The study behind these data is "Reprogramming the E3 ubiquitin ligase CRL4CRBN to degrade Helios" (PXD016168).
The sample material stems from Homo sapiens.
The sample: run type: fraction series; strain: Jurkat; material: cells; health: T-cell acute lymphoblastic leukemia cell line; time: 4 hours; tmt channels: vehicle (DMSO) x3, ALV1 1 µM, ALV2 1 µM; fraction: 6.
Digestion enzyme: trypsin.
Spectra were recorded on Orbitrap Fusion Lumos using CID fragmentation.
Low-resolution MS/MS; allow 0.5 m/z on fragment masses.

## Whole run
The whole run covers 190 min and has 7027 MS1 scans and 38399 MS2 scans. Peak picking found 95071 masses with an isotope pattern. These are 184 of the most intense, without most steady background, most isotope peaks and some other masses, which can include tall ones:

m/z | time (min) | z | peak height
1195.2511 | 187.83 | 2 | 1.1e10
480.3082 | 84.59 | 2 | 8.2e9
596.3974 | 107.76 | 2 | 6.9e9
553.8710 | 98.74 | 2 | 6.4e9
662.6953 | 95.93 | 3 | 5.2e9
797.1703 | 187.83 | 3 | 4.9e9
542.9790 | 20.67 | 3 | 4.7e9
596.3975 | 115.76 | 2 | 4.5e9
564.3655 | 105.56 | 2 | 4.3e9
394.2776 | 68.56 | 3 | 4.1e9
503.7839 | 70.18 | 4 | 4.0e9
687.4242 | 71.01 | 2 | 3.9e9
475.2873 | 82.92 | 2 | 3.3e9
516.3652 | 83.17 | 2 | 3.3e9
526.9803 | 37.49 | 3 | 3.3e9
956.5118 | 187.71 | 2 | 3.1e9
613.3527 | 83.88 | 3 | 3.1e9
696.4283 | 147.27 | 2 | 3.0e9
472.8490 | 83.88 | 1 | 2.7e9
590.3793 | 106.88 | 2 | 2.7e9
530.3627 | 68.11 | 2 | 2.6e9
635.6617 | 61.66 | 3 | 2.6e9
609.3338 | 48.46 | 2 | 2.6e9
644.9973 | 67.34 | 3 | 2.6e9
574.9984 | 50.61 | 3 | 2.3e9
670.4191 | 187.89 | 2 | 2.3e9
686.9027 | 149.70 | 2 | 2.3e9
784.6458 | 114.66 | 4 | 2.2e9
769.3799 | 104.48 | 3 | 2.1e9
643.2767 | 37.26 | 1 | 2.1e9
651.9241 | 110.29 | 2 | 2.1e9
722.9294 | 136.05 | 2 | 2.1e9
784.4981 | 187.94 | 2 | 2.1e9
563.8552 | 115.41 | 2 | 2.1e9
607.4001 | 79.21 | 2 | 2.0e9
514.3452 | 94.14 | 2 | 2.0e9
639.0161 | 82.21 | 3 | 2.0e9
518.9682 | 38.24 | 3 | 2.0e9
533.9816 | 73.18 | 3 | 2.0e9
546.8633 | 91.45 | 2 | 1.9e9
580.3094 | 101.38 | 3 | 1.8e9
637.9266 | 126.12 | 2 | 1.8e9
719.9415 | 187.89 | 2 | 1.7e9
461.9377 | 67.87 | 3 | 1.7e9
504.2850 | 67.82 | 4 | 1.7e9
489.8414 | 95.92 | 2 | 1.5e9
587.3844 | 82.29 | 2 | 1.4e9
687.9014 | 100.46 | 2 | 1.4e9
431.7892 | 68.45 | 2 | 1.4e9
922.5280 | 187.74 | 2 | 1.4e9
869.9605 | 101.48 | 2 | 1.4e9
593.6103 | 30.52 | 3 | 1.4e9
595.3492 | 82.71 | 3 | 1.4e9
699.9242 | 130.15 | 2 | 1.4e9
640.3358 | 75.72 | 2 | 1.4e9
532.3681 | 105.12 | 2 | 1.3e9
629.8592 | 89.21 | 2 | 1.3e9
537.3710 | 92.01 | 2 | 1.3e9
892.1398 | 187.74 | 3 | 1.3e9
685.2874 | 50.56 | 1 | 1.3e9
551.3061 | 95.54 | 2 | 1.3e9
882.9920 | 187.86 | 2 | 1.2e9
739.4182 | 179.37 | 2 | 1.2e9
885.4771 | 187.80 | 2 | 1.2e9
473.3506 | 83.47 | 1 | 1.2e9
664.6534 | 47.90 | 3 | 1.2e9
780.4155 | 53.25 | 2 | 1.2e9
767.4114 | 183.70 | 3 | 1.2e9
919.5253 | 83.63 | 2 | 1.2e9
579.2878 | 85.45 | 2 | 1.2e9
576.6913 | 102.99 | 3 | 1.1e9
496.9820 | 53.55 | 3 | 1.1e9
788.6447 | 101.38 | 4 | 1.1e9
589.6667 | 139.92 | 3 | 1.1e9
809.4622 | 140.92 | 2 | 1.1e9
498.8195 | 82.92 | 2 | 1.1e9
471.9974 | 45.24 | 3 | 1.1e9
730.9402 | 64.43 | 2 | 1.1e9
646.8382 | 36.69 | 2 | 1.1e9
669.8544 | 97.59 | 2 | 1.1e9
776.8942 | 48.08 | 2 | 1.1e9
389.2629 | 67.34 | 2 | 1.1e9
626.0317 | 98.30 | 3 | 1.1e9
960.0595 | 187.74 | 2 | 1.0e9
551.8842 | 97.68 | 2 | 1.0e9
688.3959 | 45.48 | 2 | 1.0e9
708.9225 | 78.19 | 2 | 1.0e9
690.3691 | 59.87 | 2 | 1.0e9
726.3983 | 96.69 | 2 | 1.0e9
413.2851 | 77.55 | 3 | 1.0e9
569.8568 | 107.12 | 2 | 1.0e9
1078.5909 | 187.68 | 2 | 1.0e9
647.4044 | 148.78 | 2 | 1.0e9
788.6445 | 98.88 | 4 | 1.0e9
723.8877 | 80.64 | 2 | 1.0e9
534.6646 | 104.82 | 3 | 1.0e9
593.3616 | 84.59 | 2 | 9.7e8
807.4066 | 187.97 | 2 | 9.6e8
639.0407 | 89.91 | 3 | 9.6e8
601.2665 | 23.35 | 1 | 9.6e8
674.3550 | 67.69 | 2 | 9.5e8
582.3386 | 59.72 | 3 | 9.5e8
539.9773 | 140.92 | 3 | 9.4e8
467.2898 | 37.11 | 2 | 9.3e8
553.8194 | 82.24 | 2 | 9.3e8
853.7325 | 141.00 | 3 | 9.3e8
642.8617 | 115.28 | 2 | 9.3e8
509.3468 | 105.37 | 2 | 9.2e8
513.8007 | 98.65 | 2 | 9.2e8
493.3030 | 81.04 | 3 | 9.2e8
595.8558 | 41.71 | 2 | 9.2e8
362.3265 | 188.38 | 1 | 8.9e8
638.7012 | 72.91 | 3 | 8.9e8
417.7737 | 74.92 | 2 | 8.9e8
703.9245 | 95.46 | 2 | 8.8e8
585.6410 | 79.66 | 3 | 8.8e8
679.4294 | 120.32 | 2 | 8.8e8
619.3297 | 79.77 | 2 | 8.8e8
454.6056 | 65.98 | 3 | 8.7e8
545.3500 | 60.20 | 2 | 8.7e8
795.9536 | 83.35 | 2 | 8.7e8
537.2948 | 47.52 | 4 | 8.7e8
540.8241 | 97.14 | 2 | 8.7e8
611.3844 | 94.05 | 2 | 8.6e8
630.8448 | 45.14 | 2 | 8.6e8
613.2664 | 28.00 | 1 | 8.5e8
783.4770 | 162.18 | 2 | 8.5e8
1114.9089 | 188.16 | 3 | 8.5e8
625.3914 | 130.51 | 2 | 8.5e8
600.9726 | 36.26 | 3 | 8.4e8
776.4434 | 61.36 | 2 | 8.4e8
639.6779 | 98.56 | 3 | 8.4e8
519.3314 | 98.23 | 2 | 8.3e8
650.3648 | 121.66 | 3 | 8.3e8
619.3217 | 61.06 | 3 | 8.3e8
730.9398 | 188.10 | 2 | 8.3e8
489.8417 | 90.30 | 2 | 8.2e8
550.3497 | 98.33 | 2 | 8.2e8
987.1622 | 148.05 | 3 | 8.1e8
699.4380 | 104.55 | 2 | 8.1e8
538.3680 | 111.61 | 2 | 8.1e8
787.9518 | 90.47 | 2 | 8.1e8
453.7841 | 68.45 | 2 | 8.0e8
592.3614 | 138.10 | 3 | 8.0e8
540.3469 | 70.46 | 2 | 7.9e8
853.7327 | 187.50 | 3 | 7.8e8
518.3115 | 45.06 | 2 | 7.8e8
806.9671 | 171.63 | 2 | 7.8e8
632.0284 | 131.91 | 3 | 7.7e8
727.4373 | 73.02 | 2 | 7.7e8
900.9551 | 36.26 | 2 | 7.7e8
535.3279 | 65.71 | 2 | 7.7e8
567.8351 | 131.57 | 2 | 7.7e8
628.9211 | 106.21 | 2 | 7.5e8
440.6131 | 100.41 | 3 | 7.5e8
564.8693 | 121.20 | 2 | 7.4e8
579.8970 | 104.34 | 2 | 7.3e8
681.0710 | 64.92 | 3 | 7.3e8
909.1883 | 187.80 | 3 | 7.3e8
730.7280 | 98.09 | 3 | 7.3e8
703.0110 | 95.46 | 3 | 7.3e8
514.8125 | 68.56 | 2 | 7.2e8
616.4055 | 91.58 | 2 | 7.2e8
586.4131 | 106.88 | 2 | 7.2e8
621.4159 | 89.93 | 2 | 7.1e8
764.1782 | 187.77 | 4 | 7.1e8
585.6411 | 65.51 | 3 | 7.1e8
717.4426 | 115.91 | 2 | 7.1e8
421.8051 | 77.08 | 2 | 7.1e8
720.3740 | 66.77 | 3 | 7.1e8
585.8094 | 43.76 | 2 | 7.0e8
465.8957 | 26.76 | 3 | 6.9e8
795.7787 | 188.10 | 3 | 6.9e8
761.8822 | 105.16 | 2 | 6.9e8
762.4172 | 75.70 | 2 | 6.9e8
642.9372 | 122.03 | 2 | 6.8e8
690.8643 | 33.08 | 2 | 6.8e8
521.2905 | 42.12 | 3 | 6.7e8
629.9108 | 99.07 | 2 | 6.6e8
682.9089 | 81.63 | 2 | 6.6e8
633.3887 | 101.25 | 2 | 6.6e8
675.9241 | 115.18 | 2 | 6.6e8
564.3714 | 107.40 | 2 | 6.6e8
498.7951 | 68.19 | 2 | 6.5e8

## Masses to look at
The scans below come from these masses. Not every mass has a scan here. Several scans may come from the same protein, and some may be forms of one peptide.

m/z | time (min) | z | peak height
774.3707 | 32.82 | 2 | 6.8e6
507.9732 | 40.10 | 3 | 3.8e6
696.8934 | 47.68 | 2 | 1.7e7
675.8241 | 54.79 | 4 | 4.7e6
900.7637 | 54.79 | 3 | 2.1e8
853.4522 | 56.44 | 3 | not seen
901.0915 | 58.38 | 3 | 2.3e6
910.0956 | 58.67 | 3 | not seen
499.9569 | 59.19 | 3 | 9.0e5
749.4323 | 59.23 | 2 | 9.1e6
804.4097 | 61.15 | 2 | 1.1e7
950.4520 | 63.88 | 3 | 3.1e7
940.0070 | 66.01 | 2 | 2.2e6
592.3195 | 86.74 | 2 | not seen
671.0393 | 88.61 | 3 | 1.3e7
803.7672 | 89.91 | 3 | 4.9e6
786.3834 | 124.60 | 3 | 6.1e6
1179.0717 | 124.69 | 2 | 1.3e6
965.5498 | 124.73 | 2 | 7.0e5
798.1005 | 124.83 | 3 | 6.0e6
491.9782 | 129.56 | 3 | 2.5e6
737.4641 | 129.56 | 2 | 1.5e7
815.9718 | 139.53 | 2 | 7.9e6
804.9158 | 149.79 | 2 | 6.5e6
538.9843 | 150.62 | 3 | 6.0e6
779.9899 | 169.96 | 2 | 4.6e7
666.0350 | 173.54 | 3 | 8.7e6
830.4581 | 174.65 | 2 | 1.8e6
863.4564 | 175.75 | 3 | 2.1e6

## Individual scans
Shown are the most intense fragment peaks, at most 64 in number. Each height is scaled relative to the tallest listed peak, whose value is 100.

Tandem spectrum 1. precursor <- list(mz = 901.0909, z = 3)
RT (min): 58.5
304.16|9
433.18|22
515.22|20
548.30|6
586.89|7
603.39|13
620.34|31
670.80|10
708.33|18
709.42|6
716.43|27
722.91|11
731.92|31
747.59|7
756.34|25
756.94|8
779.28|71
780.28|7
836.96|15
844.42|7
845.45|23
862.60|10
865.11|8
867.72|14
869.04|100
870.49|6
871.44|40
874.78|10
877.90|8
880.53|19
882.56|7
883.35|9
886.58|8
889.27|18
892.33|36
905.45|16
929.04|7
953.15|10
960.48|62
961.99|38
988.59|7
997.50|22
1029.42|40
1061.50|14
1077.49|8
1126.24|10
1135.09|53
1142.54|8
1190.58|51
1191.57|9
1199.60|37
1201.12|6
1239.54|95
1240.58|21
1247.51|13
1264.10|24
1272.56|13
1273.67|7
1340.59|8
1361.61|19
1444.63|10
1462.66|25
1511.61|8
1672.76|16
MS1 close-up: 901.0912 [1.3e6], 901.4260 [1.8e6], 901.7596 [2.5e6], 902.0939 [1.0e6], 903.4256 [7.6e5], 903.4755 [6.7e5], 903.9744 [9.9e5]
Identified fragments:
y2	304.16
y3	433.18
y4	548.30
y5	708.33
y6	779.28
y7	892.33
y8	1029.42
y8^2	515.22
y9	1142.54
y10	1239.54
y10^2	620.34
y11	1340.59
y11^2	670.80
y13	1511.61
y13^2	756.34
y15^2	871.44
y16^2	929.04
y21^2	1201.12
b4	603.39
b5	716.43
b6	845.45
b7	960.48
b8	1061.50
b9	1190.58
b10	1247.51
b11	1361.61
b12	1462.66
b12^2	731.92
b14	1672.76
b14^2	836.96
b15^2	905.45
b16^2	961.99
b17^2	997.50
b18^2	1077.49
b19^2	1135.09
b20^2	1199.60
b21^2	1264.10
y15-H2O^2	862.60
b12-H2O	1444.63
b12-H2O^2	722.91
b16-H2O^2	953.15
b17-H2O^2	988.59
b19-H2O^2	1126.24
y5 M+1	709.42
b9 M+1	1191.57
y10 M+1	1240.58
Peptide: (tmt)-ASTNIQ(deam)DTEGNTPLHLAC(cam)DEER
Conf.: confident

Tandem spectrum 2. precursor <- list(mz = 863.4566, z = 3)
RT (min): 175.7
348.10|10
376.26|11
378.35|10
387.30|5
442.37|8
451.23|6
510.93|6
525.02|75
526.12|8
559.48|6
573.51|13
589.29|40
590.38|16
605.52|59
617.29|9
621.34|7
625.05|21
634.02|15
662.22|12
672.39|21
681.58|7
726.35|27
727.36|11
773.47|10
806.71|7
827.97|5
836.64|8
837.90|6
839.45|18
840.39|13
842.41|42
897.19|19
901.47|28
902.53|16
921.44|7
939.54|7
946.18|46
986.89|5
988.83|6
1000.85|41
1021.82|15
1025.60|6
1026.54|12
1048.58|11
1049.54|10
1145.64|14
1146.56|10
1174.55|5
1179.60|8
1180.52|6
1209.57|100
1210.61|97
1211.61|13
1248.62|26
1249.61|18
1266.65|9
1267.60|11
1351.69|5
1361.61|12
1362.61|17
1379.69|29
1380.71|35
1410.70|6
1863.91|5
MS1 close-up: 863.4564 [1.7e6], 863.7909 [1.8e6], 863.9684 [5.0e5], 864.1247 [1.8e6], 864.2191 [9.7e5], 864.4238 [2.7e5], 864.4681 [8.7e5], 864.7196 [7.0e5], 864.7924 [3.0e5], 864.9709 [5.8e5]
Identified fragments:
y5	589.29
y6	726.35
y7	839.45
y9	1025.60
y11	1209.57
y11^2	605.52
y12^2	662.22
b3	559.48
b4	672.39
b5^2	387.30
b6	901.47
b6^2	451.23
b7	1048.58
b7^2	525.02
b8	1179.60
b9	1266.65
b10	1379.69
b16^2	1000.85
y8-NH3	921.44
b9-H2O	1248.62
b10-H2O	1361.61
b10-H2O^2	681.58
a10	1351.69
b5 or b12-H2O^2	773.47
y5 M+1	590.38
y6 M+1	727.36
b6 M+1	902.53
b7 M+1	1049.54
b8 M+1	1180.52
Peptide: (tmt)-QNSLTQFMSIPSSVIHPAM(ox)VR
Conf.: confident

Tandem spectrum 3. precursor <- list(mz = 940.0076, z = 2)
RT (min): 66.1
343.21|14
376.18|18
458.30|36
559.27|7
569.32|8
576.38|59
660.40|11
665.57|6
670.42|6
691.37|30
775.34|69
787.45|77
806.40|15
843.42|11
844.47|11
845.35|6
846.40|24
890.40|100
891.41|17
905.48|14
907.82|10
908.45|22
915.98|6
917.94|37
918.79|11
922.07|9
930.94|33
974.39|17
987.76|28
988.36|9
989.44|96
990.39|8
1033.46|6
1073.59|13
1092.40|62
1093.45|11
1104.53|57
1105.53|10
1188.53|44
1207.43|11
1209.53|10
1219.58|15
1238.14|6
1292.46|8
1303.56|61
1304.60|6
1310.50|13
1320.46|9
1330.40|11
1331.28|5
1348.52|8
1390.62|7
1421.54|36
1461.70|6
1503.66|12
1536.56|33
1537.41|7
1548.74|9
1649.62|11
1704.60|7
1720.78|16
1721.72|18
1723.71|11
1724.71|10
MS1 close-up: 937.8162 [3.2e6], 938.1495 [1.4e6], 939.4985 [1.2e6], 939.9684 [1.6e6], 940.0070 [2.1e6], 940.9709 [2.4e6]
Identified fragments:
y1	376.18
y3	576.38
y4	691.37
y5	806.40
y6	905.48
y7	1033.46
y8	1104.53
y9	1219.58
y10	1348.52
y11	1461.70
y12	1548.74
b4	660.40
b5	775.34
b6	846.40
b7	974.39
b8	1073.59
b9	1188.53
b10	1303.56
b11	1390.62
b12	1503.66
y3-NH3	559.27
prec-H2O^2	930.94
y8 M+1	1105.53
b10 M+1	1304.60
Peptide: (tmt)-TSLEDAQVDDSIK(tmt)
Conf.: confident

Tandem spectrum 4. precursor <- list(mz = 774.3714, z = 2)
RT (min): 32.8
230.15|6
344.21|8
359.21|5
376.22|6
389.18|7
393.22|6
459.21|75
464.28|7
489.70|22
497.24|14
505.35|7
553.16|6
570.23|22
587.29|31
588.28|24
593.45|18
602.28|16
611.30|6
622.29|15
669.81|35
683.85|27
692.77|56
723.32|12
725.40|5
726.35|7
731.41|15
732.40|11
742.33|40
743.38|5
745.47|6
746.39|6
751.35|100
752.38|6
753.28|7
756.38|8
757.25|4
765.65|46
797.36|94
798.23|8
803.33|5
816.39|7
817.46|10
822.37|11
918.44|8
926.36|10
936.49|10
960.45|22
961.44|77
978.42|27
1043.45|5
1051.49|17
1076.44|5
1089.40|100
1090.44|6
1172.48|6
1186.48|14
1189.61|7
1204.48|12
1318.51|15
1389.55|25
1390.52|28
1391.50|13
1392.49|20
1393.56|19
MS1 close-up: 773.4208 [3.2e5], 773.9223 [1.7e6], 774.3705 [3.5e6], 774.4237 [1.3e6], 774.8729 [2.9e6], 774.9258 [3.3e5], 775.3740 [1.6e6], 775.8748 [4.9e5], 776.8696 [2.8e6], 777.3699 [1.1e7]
Identified fragments:
y4	570.23
y5	726.35
y6	797.36
y7	926.36
y8	1089.40
y9	1204.48
b1	344.21
b2	459.21
b3	622.29
b4	751.35
b5	822.37
b6	978.42
b6^2	489.70
b8^2	602.28
b9^2	683.85
y4-NH3	553.16
b6-H2O	960.45
b6-NH3	961.44
a4	723.32
y9-H2O or b8-NH3	1186.48
prec-H2O^2	765.65
b4 M+1	752.38
y6 M+1	798.23
y8 M+1	1090.44
Peptide: (tmt)-NDYEARPQYY
Conf.: confident

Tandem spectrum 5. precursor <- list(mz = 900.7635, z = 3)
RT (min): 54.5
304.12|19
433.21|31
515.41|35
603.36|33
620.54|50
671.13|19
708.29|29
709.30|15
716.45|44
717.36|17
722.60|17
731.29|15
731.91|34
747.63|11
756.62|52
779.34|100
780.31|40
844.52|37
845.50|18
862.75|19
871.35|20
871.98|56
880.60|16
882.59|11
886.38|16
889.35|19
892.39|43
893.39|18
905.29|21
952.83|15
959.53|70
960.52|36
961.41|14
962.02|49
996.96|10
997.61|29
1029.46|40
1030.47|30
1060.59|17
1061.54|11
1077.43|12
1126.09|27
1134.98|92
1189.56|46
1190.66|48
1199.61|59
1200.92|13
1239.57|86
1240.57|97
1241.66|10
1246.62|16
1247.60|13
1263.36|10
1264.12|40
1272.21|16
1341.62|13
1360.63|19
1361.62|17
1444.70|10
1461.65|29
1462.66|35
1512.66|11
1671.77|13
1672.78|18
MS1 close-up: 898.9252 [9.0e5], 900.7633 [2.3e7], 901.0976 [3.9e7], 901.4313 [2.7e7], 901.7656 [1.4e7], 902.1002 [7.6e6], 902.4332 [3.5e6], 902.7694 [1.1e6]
Compared with scan 1, this peptide measures about 0.98 Da lighter. Recurring here: scan 1's y8, y8^2, y10, y10^2, y11^2, y13^2, y15^2 and y21^2.
Identified fragments:
y2	304.12
y3	433.21
y5	708.29
y6	779.34
y7	892.39
y8	1029.46
y8^2	515.41
y10	1239.57
y10^2	620.54
y11^2	671.13
y13^2	756.62
y15^2	871.35
y21^2	1200.92
b4	603.36
b5	716.45
b6	844.52
b7	959.53
b8	1060.59
b9	1189.56
b10	1246.62
b11	1360.63
b12	1461.65
b12^2	731.29
b14	1671.77
b15^2	905.29
b17^2	996.96
b18^2	1077.43
b19^2	1134.98
b12-NH3	1444.70
b12-H2O^2	722.60
y5 M+1	709.30
b5 M+1	717.36
y6 M+1	780.31
b6 M+1	845.50
y7 M+1	893.39
b7 M+1	960.52
y8 M+1	1030.47
b8 M+1	1061.54
b10 M+1	1247.60
b11 M+1	1361.62
Peptide: (tmt)-ASTNIQDTEGNTPLHLAC(cam)DEER
Conf.: confident

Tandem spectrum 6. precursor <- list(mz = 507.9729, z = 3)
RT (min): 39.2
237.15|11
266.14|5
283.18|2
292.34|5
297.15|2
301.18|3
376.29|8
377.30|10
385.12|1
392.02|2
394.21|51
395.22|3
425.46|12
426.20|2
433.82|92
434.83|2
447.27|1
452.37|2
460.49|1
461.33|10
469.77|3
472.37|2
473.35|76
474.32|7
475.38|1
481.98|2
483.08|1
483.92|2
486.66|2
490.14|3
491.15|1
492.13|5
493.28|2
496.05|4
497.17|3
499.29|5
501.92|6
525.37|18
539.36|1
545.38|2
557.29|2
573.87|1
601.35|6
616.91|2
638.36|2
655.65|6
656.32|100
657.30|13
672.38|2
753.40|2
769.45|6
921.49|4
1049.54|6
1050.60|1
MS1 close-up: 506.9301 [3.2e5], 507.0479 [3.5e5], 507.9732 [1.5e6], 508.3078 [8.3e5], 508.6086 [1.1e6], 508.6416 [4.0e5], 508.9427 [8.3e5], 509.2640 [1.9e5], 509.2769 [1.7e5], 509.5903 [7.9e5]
Identified fragments:
y1	376.29
y2	473.35
y2^2	237.15
y3	601.35
y3^2	301.18
y5	769.45
y6^2	433.82
b3	557.29
b4	656.32
b5	753.40
b5^2	377.30
b7	921.49
b7^2	461.33
b8	1049.54
b8^2	525.37
b4-H2O	638.36
b7-H2O^2	452.37
y6-NH3^2 or b6^2	425.46
y2 M+1	474.32
b4 M+1	657.30
b8 M+1	1050.60
Peptide: (tmt)-TPEVPPAQPK(tmt)
Conf.: confident

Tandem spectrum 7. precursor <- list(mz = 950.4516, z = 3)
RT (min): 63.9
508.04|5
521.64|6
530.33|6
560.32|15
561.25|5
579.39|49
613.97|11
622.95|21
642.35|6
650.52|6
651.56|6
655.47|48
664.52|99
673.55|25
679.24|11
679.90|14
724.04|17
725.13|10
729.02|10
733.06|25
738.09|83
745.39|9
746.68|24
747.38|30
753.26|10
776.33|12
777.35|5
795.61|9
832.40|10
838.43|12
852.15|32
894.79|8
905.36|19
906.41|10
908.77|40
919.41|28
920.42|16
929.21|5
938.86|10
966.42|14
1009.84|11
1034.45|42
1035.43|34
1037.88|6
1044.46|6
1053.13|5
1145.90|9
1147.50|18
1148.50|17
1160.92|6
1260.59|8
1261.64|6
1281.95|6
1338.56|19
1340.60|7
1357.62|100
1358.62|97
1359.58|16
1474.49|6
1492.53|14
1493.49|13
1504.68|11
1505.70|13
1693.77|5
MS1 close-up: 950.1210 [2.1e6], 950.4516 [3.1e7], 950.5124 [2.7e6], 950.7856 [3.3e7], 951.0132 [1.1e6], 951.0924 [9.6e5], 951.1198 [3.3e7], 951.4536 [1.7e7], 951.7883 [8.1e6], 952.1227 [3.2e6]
Identified fragments:
y4	530.33
y6	745.39
y7	832.40
y8	919.41
y9	1034.45
y10	1147.50
y11	1260.59
y12	1357.62
y12^2	679.24
y13	1504.68
y13^2	753.26
y18^2	1037.88
y20^2	1145.90
b3	560.32
b5	776.33
b6	905.36
b7^2	521.64
b8^2	579.39
b9^2	622.95
b10^2	673.55
b11	1492.53
b11^2	746.68
b12^2	795.61
b13^2	852.15
b14^2	908.77
b15^2	966.42
b16^2	1009.84
b17^2	1053.13
b22^2	1338.56
y12-NH3	1340.60
b11-H2O	1474.49
b3 M+1	561.25
b5 M+1	777.35
b6 M+1	906.41
y8 M+1	920.42
y9 M+1	1035.43
y10 M+1	1148.50
y11 M+1	1261.64
y12 M+1	1358.62
b11 M+1	1493.49
Peptide: (tmt)-SQDSEEHDSTFPLIDSSSQNQIR
Conf.: confident

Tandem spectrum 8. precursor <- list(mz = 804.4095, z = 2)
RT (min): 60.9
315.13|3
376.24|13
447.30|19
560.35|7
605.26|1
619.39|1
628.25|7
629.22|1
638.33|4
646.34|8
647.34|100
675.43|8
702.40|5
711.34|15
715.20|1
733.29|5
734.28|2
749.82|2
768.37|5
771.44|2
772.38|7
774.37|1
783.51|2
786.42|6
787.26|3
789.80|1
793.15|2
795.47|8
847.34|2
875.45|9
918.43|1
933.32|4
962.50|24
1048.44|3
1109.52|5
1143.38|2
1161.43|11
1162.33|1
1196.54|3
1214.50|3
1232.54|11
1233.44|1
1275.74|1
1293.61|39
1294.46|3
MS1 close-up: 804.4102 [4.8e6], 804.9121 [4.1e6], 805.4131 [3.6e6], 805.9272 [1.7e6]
Identified fragments:
y1	376.24
y2	447.30
y3	560.35
y4	675.43
y6	875.45
y7	962.50
y8	1109.52
y9	1196.54
y10	1293.61
y10^2	647.34
y11^2	711.34
b3	315.13
b6	646.34
b7	733.29
b9	933.32
b10	1048.44
b11	1161.43
b12	1232.54
y10-H2O^2	638.33
y11-H2O^2	702.40
b6-H2O	628.25
b11-H2O	1143.38
b12-H2O	1214.50
prec-H2O^2	795.47
b7 M+1	734.28
b11 M+1	1162.33
b12 M+1	1233.44
y10 M+1	1294.46
Peptide: DAQPSFSAEDIAK(tmt)
Conf.: confident

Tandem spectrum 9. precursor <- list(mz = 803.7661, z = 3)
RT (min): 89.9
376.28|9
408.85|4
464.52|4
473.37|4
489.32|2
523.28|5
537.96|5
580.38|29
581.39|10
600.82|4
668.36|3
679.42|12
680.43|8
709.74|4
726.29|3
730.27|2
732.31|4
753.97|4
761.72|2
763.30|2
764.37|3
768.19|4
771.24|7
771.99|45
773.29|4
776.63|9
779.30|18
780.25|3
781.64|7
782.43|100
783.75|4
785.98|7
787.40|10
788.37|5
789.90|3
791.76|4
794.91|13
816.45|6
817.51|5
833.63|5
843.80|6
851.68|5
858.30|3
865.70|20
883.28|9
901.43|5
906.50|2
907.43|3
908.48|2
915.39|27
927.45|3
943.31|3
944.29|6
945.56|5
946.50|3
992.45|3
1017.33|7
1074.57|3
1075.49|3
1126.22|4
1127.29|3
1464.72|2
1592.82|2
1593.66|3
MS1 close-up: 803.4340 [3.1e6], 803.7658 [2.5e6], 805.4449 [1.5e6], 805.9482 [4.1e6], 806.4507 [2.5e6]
Identified fragments:
y1	376.28
y2	523.28
y3	580.38
y4	679.42
y5	816.45
y5^2	408.85
y11^2	732.31
b6	945.56
b7	1074.57
b11	1464.72
b12	1592.82
b13^2	865.70
b14^2	915.39
b9-H2O^2	600.82
b6 M+1	946.50
Peptide: (tmt)-LQQM(ox)QAESGFVQHVGFK(tmt) at M+1
Conf.: confident

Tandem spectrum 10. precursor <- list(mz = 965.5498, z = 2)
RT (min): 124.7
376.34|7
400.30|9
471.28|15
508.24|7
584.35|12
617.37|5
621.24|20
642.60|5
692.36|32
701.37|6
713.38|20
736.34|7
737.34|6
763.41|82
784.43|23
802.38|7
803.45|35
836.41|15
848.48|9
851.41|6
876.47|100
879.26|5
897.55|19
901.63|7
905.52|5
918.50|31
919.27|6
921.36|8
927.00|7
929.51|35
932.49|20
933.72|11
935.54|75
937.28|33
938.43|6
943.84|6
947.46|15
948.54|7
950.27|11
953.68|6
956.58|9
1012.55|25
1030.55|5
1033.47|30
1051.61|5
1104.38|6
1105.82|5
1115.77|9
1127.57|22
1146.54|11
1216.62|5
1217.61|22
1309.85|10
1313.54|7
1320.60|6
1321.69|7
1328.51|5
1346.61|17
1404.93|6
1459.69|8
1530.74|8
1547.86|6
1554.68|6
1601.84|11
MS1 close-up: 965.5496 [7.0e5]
Identified fragments:
y1	376.34
y3	617.37
y5	803.45
y6	918.50
y7	1033.47
y8	1146.54
y9	1217.61
y10	1346.61
y11	1459.69
y12	1530.74
y13	1601.84
b2	400.30
b3	471.28
b4	584.35
b5	713.38
b6	784.43
b7	897.55
b8	1012.55
b9	1127.57
b11	1313.54
b13	1554.68
y7-H2O^2	508.24
prec-H2O^2	956.58
Peptide: (tmt)-VAAIEALN(deam)DGELQK(tmt)
Conf.: confident

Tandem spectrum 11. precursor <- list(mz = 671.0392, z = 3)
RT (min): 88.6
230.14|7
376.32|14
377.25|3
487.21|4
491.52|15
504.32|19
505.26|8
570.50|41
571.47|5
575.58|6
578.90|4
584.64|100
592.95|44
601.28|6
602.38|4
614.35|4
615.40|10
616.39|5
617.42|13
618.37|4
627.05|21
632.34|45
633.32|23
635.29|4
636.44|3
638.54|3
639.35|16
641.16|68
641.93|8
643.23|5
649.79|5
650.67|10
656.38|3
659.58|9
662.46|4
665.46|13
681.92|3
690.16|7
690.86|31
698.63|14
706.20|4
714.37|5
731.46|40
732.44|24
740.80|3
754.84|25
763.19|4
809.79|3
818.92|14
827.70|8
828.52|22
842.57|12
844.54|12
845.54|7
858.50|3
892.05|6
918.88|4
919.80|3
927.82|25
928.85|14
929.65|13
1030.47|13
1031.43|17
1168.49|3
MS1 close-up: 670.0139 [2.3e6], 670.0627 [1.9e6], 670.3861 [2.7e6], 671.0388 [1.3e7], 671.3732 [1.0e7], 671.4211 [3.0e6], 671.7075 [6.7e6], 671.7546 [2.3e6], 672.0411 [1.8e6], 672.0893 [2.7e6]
Identified fragments:
y1	376.32
y2	504.32
y3	632.34
y4	731.46
y5	844.54
y6^2	491.52
b3	601.28
b5	858.50
b7	1030.47
b8^2	584.64
b9^2	641.16
b10^2	690.86
b11^2	754.84
b12^2	818.92
y3-H2O	614.35
y3-NH3	615.40
y1 M+1	377.25
y2 M+1	505.26
y3-NH3 M+1	616.39
y3 M+1	633.32
y4 M+1	732.44
y5 M+1	845.54
Peptide: (tmt)-LEEAWGDHLVQQK(tmt)
Conf.: confident

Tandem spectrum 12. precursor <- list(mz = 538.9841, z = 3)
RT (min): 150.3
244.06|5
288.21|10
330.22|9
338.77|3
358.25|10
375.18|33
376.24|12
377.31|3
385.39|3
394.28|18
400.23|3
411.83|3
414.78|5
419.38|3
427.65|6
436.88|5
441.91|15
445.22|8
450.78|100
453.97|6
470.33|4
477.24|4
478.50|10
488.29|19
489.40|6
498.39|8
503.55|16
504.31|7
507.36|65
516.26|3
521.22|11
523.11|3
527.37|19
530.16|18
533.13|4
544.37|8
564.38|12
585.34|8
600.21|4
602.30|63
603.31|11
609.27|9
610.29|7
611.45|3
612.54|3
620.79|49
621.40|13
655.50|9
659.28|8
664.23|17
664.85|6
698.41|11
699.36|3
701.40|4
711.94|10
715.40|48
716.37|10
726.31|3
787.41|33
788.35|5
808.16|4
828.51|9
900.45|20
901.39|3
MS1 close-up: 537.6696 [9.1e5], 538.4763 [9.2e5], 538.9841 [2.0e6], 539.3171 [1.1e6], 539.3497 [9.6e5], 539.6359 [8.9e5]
Identified fragments:
y2	288.21
y3	375.18
y4	488.29
y5	602.30
y6	715.40
y7	828.51
y7^2	414.78
b2	445.22
b3	544.37
b4	659.28
b5	787.41
b5^2	394.28
b6	900.45
b6^2	450.78
b7^2	507.36
b8^2	564.38
b9^2	620.79
b10^2	664.23
y5-NH3	585.34
y6-NH3	698.41
b6-H2O^2	441.91
b10-H2O^2	655.50
b11-H2O^2	711.94
a3	516.26
y6^2 or y3-NH3	358.25
y9-H2O^2 or b3-NH3	527.37
y4 M+1	489.40
y5 M+1	603.31
y6-NH3 M+1	699.36
y6 M+1	716.37
b5 M+1	788.35
b6 M+1	901.39
Peptide: (tmt)-SQVDQLLNISLR
Conf.: confident

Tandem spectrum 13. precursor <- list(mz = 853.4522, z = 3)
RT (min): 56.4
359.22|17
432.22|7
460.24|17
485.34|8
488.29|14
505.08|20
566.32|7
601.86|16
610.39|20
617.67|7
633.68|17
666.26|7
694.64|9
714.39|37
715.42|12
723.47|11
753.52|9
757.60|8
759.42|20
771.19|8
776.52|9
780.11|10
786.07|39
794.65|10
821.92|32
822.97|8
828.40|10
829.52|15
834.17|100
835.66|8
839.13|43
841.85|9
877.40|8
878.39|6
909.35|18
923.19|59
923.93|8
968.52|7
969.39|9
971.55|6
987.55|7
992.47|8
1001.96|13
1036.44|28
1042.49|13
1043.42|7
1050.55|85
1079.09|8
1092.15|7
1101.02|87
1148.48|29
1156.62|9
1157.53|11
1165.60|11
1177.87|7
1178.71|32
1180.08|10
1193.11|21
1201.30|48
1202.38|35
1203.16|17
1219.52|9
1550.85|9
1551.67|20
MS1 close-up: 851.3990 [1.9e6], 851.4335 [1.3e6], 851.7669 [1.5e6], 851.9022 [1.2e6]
Identified fragments:
y4	488.29
y6	714.39
y9	1042.49
y15	1550.85
y19^2	1001.96
b2	460.24
b5	753.52
b7^2	505.08
b10^2	617.67
b11^2	666.26
b13^2	759.42
b14^2	794.65
b16^2	923.19
b18^2	1036.44
b20^2	1157.53
b21^2	1193.11
y19-H2O^2	992.47
a2	432.22
y3 or b1	359.22
y21^2 or b19^2	1101.02
y6 M+1	715.42
y9 M+1	1043.42
Peptide: (tmt)-ETPPVVRPAGPGEAQEPEELAR
Conf.: confident

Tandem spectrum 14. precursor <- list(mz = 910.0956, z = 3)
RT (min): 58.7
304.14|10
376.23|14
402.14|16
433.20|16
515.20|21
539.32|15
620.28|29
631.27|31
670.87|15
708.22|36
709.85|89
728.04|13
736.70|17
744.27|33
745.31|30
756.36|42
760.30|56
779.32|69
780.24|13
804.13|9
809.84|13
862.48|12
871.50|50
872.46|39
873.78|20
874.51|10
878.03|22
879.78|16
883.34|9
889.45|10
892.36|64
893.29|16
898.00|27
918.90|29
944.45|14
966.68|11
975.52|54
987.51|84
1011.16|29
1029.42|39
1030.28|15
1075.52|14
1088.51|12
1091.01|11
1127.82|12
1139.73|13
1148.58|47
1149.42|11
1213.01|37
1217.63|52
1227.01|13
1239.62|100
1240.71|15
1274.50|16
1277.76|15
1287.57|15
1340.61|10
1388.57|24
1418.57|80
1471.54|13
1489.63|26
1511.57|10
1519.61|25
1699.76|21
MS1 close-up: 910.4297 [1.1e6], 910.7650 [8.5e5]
Relative to scan 5, the neutral mass is about 28.00 Da heavier. The peaks in common include scan 5's y6, y7, y8, y8^2, y10, y11^2, y13^2 and y15^2. Shifted by that mass: scan 5's b4 to 631.27, b5 to 744.27, b7 to 987.51, b8 to 1088.51, b9 to 1217.63.
Identified fragments:
y2	304.14
y3	433.20
y5	708.22
y6	779.32
y7	892.36
y8	1029.42
y8^2	515.20
y10	1239.62
y11	1340.61
y11^2	670.87
y12^2	728.04
y13	1511.57
y13^2	756.36
y15^2	871.50
b4	631.27
b5	744.27
b7	987.51
b8	1088.51
b9	1217.63
b10	1274.50
b11	1388.57
b12	1489.63
b14	1699.76
b15^2	918.90
b16^2	975.52
b17^2	1011.16
b18^2	1091.01
b19^2	1148.58
b20^2	1213.01
b21^2	1277.76
y15-H2O^2	862.48
b16-H2O^2	966.68
b19-H2O^2	1139.73
y6 M+1	780.24
y7 M+1	893.29
y8 M+1	1030.28
y10 M+1	1240.71
Peptide: (tmt)-AS(fo)TNIQDTEGNTPLHLAC(cam)DEER
Conf.: tentative
Lower-ranked matches: (tmt)-AST(fo)NIQDTEGNTPLHLAC(cam)DEER - doubtful

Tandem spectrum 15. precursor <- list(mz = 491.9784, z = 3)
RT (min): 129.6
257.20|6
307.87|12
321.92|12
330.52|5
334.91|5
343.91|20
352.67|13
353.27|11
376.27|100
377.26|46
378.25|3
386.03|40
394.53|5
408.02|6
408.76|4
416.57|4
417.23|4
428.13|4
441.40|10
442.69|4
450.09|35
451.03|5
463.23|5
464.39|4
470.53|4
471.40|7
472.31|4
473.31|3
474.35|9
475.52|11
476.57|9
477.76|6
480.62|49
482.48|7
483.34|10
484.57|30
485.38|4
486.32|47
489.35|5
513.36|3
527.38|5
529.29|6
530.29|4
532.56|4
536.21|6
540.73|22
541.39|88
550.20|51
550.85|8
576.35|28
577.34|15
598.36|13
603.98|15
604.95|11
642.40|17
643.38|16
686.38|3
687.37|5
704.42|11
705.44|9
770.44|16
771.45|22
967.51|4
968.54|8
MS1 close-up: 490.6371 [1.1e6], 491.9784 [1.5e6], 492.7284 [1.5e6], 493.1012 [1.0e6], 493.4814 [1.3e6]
Identified fragments:
y1	376.27
y2	489.35
y3	576.35
y4	704.42
y4^2	352.67
b2	529.29
b3	642.40
b3^2	321.92
b4	770.44
b4^2	386.03
b5^2	450.09
b7^2	550.20
y2-H2O	471.40
y4-H2O^2	343.91
b6-H2O	967.51
b6-H2O^2	484.57
b7-H2O^2	540.73
prec-H2O^3	486.32
Peptide: (tmt)-LWLQQSIK(tmt)
Conf.: confident

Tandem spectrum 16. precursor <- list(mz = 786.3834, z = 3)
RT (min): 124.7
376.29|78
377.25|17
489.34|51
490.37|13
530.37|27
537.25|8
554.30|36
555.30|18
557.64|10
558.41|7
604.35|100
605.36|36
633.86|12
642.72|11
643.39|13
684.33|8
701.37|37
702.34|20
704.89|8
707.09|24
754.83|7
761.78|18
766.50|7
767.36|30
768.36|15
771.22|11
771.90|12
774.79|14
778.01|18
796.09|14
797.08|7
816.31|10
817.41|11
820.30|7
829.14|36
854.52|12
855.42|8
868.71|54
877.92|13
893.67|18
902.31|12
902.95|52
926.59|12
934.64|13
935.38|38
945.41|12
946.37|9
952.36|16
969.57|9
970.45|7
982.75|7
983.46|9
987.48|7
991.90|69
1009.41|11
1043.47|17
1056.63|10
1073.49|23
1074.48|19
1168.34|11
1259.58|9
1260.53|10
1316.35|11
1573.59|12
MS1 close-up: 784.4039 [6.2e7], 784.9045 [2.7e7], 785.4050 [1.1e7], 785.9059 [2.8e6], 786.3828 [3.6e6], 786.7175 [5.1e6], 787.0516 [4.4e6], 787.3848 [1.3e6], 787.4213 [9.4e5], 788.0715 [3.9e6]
Identified fragments:
y1	376.29
y2	489.34
y3	604.35
y4	767.36
y5	854.52
y6	969.57
y9^2	642.72
y10^2	707.09
y11^2	771.22
y12^2	829.14
y13^2	902.31
y15^2	1009.41
b5	554.30
b6	701.37
b7	816.31
b8	945.41
b9	1073.49
b11	1259.58
b14^2	796.09
b16^2	935.38
b17^2	991.90
y9-H2O^2	633.86
y16-H2O^2	1056.63
b6-NH3	684.33
b14-NH3	1573.59
y14^2 or y6-NH3	952.36
y1 M+1	377.25
y2 M+1	490.37
b5 M+1	555.30
y3 M+1	605.36
b6 M+1	702.34
y4 M+1	768.36
y5 M+1	855.42
y6 M+1	970.45
b9 M+1	1074.48
Peptide: VQLNVFDEQGEEDSYDLK(tmt)
Conf.: confident

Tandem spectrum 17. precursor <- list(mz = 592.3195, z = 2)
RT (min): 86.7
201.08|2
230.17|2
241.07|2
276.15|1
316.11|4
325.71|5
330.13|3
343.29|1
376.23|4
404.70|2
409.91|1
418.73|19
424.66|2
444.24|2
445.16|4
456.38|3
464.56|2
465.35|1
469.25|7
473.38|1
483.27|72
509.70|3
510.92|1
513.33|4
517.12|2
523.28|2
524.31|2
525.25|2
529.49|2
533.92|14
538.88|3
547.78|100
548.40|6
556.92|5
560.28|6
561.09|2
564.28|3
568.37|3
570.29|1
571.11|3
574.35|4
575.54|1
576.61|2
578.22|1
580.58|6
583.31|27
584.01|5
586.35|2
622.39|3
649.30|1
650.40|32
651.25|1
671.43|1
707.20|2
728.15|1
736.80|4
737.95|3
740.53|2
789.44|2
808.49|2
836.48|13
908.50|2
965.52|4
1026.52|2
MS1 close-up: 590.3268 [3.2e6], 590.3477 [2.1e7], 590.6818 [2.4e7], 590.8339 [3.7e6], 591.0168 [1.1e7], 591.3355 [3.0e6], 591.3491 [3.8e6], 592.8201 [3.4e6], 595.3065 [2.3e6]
Identified fragments:
b2	456.38
b3	513.33
b4	650.40
b5	836.48
b5^2	418.73
b6	965.52
b6^2	483.27
b7^2	547.78
y3-H2O	330.13
a4	622.39
a5	808.49
prec-H2O^2	583.31
b4 M+1	651.25
Peptide: (tmt)-LLGHWEEA
Conf.: confident

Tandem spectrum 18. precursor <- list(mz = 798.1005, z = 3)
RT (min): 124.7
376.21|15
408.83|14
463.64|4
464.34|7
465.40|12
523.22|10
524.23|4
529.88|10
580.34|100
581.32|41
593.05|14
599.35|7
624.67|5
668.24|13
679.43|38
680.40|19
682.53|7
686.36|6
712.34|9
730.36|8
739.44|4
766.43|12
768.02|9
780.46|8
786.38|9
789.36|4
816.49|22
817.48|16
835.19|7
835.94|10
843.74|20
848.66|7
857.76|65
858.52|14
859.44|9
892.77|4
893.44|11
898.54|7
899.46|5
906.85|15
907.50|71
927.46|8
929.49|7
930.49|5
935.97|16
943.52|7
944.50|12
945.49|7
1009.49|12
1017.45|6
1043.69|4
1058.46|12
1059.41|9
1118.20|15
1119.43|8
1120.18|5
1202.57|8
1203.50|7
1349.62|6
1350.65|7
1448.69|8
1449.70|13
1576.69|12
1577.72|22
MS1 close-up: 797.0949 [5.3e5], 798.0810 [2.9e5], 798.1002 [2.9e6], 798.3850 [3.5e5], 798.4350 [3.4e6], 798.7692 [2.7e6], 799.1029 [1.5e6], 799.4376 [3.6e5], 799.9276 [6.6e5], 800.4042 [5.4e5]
Identified fragments:
y1	376.21
y2	523.22
y3	580.34
y4	679.43
y5	816.49
y5^2	408.83
y6	944.50
y7	1043.69
y10^2	668.24
y12^2	768.02
b3	599.35
b4	730.36
b6	929.49
b6^2	465.40
b7	1058.46
b7^2	529.88
b9	1202.57
b10	1349.62
b11	1448.69
b12	1576.69
b12^2	789.36
b13^2	857.76
b14^2	906.85
b15^2	935.97
b16^2	1009.49
y6-NH3	927.46
b4-H2O	712.34
y2 M+1	524.23
y3 M+1	581.32
y4 M+1	680.40
b6 M+1	930.49
y6 M+1	945.49
b7 M+1	1059.41
b9 M+1	1203.50
Peptide: (tmt)-LQQMQAESGFVQHVGFK(tmt)
Conf.: confident

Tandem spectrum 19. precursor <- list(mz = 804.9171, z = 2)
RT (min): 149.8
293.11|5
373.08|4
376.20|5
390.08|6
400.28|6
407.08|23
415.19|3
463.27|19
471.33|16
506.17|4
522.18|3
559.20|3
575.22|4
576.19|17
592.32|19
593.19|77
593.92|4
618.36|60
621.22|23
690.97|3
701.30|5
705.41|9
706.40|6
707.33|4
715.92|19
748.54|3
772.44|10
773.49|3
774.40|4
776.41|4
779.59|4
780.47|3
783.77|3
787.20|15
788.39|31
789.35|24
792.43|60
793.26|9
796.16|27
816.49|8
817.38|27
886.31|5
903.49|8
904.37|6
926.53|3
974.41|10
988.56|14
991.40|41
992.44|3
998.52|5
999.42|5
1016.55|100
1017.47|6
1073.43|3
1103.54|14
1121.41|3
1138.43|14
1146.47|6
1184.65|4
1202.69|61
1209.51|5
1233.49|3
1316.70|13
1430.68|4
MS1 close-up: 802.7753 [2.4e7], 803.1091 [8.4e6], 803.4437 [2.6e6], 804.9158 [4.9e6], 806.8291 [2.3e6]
Identified fragments:
y2	293.11
y3	407.08
y4	506.17
y5	593.19
y7	793.26
y9	991.40
y10	1138.43
y11	1209.51
b2	400.28
b3	471.33
b4	618.36
b6	816.49
b7	903.49
b8	1016.55
b9	1103.54
b10	1202.69
b11	1316.70
b12	1430.68
y3-NH3	390.08
y5-H2O	575.22
y5-NH3	576.19
y9-NH3	974.41
y10-NH3	1121.41
b8-H2O	998.52
b10-H2O	1184.65
a8	988.56
prec-H2O^2	796.16
b7 M+1	904.37
y9 M+1	992.44
b8 M+1	1017.47
Peptide: (tmt)-GIAFPTSISVNNC(cam)
Conf.: confident

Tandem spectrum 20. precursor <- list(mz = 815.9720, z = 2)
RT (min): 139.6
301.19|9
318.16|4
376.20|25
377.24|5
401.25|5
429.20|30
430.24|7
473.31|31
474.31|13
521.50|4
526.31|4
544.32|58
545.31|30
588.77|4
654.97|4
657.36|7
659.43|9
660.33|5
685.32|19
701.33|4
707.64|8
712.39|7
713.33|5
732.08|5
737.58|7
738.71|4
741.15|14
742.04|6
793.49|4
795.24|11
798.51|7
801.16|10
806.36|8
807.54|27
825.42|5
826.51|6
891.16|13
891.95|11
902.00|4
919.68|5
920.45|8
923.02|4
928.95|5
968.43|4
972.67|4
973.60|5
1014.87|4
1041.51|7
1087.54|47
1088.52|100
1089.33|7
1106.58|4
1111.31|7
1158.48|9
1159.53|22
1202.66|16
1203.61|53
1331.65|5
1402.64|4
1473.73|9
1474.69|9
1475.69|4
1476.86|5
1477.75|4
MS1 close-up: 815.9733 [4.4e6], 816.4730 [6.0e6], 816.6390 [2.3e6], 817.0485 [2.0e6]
Identified fragments:
y1	376.20
y2	473.31
y3	544.32
y4	659.43
y5	806.36
y8	1202.66
b1	301.19
b2	429.20
b4	712.39
b5	825.42
b7	1087.54
b8	1158.48
y7-NH3	1088.52
a2	401.25
y1 M+1	377.24
b2 M+1	430.24
y2 M+1	474.31
y4 M+1	660.33
y7-NH3 M+1	1089.33
Peptide: (tmt)-AQPWLFDAPK(tmt)
Conf.: confident

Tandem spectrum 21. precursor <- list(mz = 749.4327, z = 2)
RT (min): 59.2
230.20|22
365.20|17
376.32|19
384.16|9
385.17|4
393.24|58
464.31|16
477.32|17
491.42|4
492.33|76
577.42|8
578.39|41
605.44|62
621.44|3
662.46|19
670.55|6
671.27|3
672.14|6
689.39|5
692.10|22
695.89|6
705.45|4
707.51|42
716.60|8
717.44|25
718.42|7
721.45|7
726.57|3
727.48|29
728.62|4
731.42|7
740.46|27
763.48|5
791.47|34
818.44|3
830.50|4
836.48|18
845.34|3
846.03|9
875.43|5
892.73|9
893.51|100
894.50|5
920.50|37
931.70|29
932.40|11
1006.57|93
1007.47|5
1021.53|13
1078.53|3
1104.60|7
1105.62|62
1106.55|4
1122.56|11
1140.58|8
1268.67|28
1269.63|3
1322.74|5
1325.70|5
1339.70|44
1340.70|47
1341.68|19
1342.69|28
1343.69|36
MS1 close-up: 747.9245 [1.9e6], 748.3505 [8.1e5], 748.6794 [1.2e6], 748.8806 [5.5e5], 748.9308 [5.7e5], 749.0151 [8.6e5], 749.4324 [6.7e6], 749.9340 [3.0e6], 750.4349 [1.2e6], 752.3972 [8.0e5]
Identified fragments:
y1	376.32
y2	477.32
y3	578.39
y4	707.51
y5	836.48
y6	893.51
y7	1006.57
y8	1105.62
b1	393.24
b2	492.33
b3	605.44
b4	662.46
b5	791.47
b6	920.50
b7	1021.53
b8	1122.56
y4-H2O	689.39
y5-H2O	818.44
y6-H2O	875.43
b8-H2O	1104.60
a1	365.20
a2	464.31
a3	577.42
a5	763.48
prec-H2O^2	740.46
y6 M+1	894.50
y7 M+1	1007.47
y8 M+1	1106.55
Peptide: (tmt)-YVLGEETTK(tmt)
Conf.: confident

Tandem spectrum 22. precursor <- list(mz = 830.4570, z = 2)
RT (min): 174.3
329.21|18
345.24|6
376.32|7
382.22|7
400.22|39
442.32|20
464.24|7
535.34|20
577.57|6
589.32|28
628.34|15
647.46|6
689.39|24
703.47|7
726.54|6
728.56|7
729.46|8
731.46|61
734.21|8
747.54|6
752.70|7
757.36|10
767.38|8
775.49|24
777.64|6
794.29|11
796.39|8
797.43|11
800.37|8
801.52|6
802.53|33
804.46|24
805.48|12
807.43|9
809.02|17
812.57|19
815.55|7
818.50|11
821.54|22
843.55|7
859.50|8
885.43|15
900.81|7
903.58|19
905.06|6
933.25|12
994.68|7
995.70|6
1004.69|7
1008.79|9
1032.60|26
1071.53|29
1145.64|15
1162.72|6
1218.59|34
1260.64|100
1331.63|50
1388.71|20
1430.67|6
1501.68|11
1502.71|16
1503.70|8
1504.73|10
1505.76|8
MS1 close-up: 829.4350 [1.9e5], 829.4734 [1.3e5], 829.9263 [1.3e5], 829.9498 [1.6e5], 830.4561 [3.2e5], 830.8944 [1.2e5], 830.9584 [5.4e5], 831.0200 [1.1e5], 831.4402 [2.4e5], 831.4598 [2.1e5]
Identified fragments:
y3	400.22
y5	628.34
y6	757.36
y7	885.43
y8	1071.53
y9	1218.59
y10	1331.63
b1	329.21
b2	442.32
b3	589.32
b4	775.49
b5	903.58
b6	1032.60
b7	1145.64
b8	1260.64
b9	1388.71
y3-H2O	382.22
a4	747.54
prec-H2O^2	821.54
Peptide: (tmt)-VLFWQELDQPR
Conf.: confident

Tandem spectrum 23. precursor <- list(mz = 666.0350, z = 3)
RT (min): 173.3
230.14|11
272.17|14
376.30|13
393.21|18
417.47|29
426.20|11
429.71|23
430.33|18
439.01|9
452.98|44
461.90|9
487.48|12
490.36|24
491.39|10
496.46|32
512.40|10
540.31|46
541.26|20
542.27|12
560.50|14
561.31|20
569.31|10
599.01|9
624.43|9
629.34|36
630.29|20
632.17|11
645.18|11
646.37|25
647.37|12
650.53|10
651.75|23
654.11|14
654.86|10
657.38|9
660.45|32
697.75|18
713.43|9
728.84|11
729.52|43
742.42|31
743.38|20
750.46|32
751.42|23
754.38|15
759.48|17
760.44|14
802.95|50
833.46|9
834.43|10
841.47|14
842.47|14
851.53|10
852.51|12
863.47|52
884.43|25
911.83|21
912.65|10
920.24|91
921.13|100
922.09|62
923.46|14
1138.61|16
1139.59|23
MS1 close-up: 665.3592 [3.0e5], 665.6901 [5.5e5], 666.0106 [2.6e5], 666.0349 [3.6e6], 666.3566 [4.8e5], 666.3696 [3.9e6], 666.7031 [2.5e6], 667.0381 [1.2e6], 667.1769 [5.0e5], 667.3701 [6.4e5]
Identified fragments:
y2	272.17
y5	646.37
y6	759.48
y7^2	429.71
y13^2	728.84
b1	393.21
b2	540.31
b4	750.46
b5	851.53
b8	1138.61
b14^2	911.83
y5-NH3	629.34
y6-NH3	742.42
b5-H2O	833.46
b7-H2O^2	496.46
a2	512.40
prec-H2O^3	660.45
b2 M+1	541.26
y5-NH3 M+1	630.29
y5 M+1	647.37
Peptide: (tmt)-YFPLTASEVLSMRPR
Conf.: confident

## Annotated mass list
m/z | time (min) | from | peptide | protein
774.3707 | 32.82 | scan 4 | (tmt)-NDYEARPQYY | DIAPH1
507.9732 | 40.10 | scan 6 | (tmt)-TPEVPPAQPK(tmt) | PRRC2C
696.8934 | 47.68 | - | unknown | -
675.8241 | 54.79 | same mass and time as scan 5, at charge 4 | (tmt)-ASTNIQDTEGNTPLHLAC(cam)DEER | PSMD10
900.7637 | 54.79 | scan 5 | (tmt)-ASTNIQDTEGNTPLHLAC(cam)DEER | PSMD10
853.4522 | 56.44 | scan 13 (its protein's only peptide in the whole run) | (tmt)-ETPPVVRPAGPGEAQEPEELAR | CELSR2 (rests on one peptide)
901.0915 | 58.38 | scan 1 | (tmt)-ASTNIQ(deam)DTEGNTPLHLAC(cam)DEER | PSMD10
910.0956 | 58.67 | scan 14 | (tmt)-AS(fo)TNIQDTEGNTPLHLAC(cam)DEER (site uncertain) | PSMD10
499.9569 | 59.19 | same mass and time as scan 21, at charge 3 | (tmt)-YVLGEETTK(tmt) | RPAP2
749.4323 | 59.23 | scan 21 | (tmt)-YVLGEETTK(tmt) | RPAP2
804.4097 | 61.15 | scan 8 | DAQPSFSAEDIAK(tmt) | MCM3
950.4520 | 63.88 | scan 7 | (tmt)-SQDSEEHDSTFPLIDSSSQNQIR | RPAP2
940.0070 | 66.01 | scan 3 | (tmt)-TSLEDAQVDDSIK(tmt) | ZNF106
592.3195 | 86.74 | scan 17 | (tmt)-LLGHWEEA | ST13 (or a close relative)
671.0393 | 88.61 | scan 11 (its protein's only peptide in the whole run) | (tmt)-LEEAWGDHLVQQK(tmt) | IFT172 (rests on one peptide)
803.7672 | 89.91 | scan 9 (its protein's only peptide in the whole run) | (tmt)-LQQM(ox)QAESGFVQHVGFK(tmt) at M+1 | ZZZ3 (rests on one peptide)
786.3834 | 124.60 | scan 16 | VQLNVFDEQGEEDSYDLK(tmt) | DIAPH1
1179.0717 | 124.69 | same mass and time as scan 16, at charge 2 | VQLNVFDEQGEEDSYDLK(tmt) | DIAPH1
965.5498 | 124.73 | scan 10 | (tmt)-VAAIEALN(deam)DGELQK(tmt) | ST13 (or a close relative)
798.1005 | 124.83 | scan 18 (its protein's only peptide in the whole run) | (tmt)-LQQMQAESGFVQHVGFK(tmt) | ZZZ3 (rests on one peptide)
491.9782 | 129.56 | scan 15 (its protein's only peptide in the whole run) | (tmt)-LWLQQSIK(tmt) | E2F5 (rests on one peptide)
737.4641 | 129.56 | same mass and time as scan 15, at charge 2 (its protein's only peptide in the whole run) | (tmt)-LWLQQSIK(tmt) | E2F5 (rests on one peptide)
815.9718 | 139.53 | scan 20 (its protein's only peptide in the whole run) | (tmt)-AQPWLFDAPK(tmt) | NUDT22 (rests on one peptide)
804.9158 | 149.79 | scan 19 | (tmt)-GIAFPTSISVNNC(cam) | PA2G4
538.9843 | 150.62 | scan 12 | (tmt)-SQVDQLLNISLR | ZNF106
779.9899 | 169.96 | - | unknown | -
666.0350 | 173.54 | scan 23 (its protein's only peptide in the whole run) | (tmt)-YFPLTASEVLSMRPR | ANKS1A (rests on one peptide)
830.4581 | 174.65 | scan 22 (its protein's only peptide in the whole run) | (tmt)-VLFWQELDQPR | LRP6 (rests on one peptide)
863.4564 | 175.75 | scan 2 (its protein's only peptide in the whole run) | (tmt)-QNSLTQFMSIPSSVIHPAM(ox)VR | EIF2B4 (rests on one peptide)

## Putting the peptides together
- Scans 3 and 12: 2 peptides of Zinc finger protein 106 (ZNF106, Q9H2Y7). These scans cover residues 672-684 and 1048-1059 of its 1883 residues.
- Scans 4 and 16: 2 peptides of Protein diaphanous homolog 1 (DIAPH1, O60610). These scans cover residues 360-377 and 422-431 of its 1272 residues.
- Scans 7 and 21: 2 peptides of Putative RNA polymerase II subunit B1 CTD phosphatase RPAP2 (RPAP2, Q8IXW5). These scans cover residues 471-502 of its 612 residues.
- Scans 10 and 17: 2 peptides of Hsc70-interacting protein (ST13, P50502). These scans cover residues 119-132 and 194-201 of its 369 residues. Each could also come from a close relative.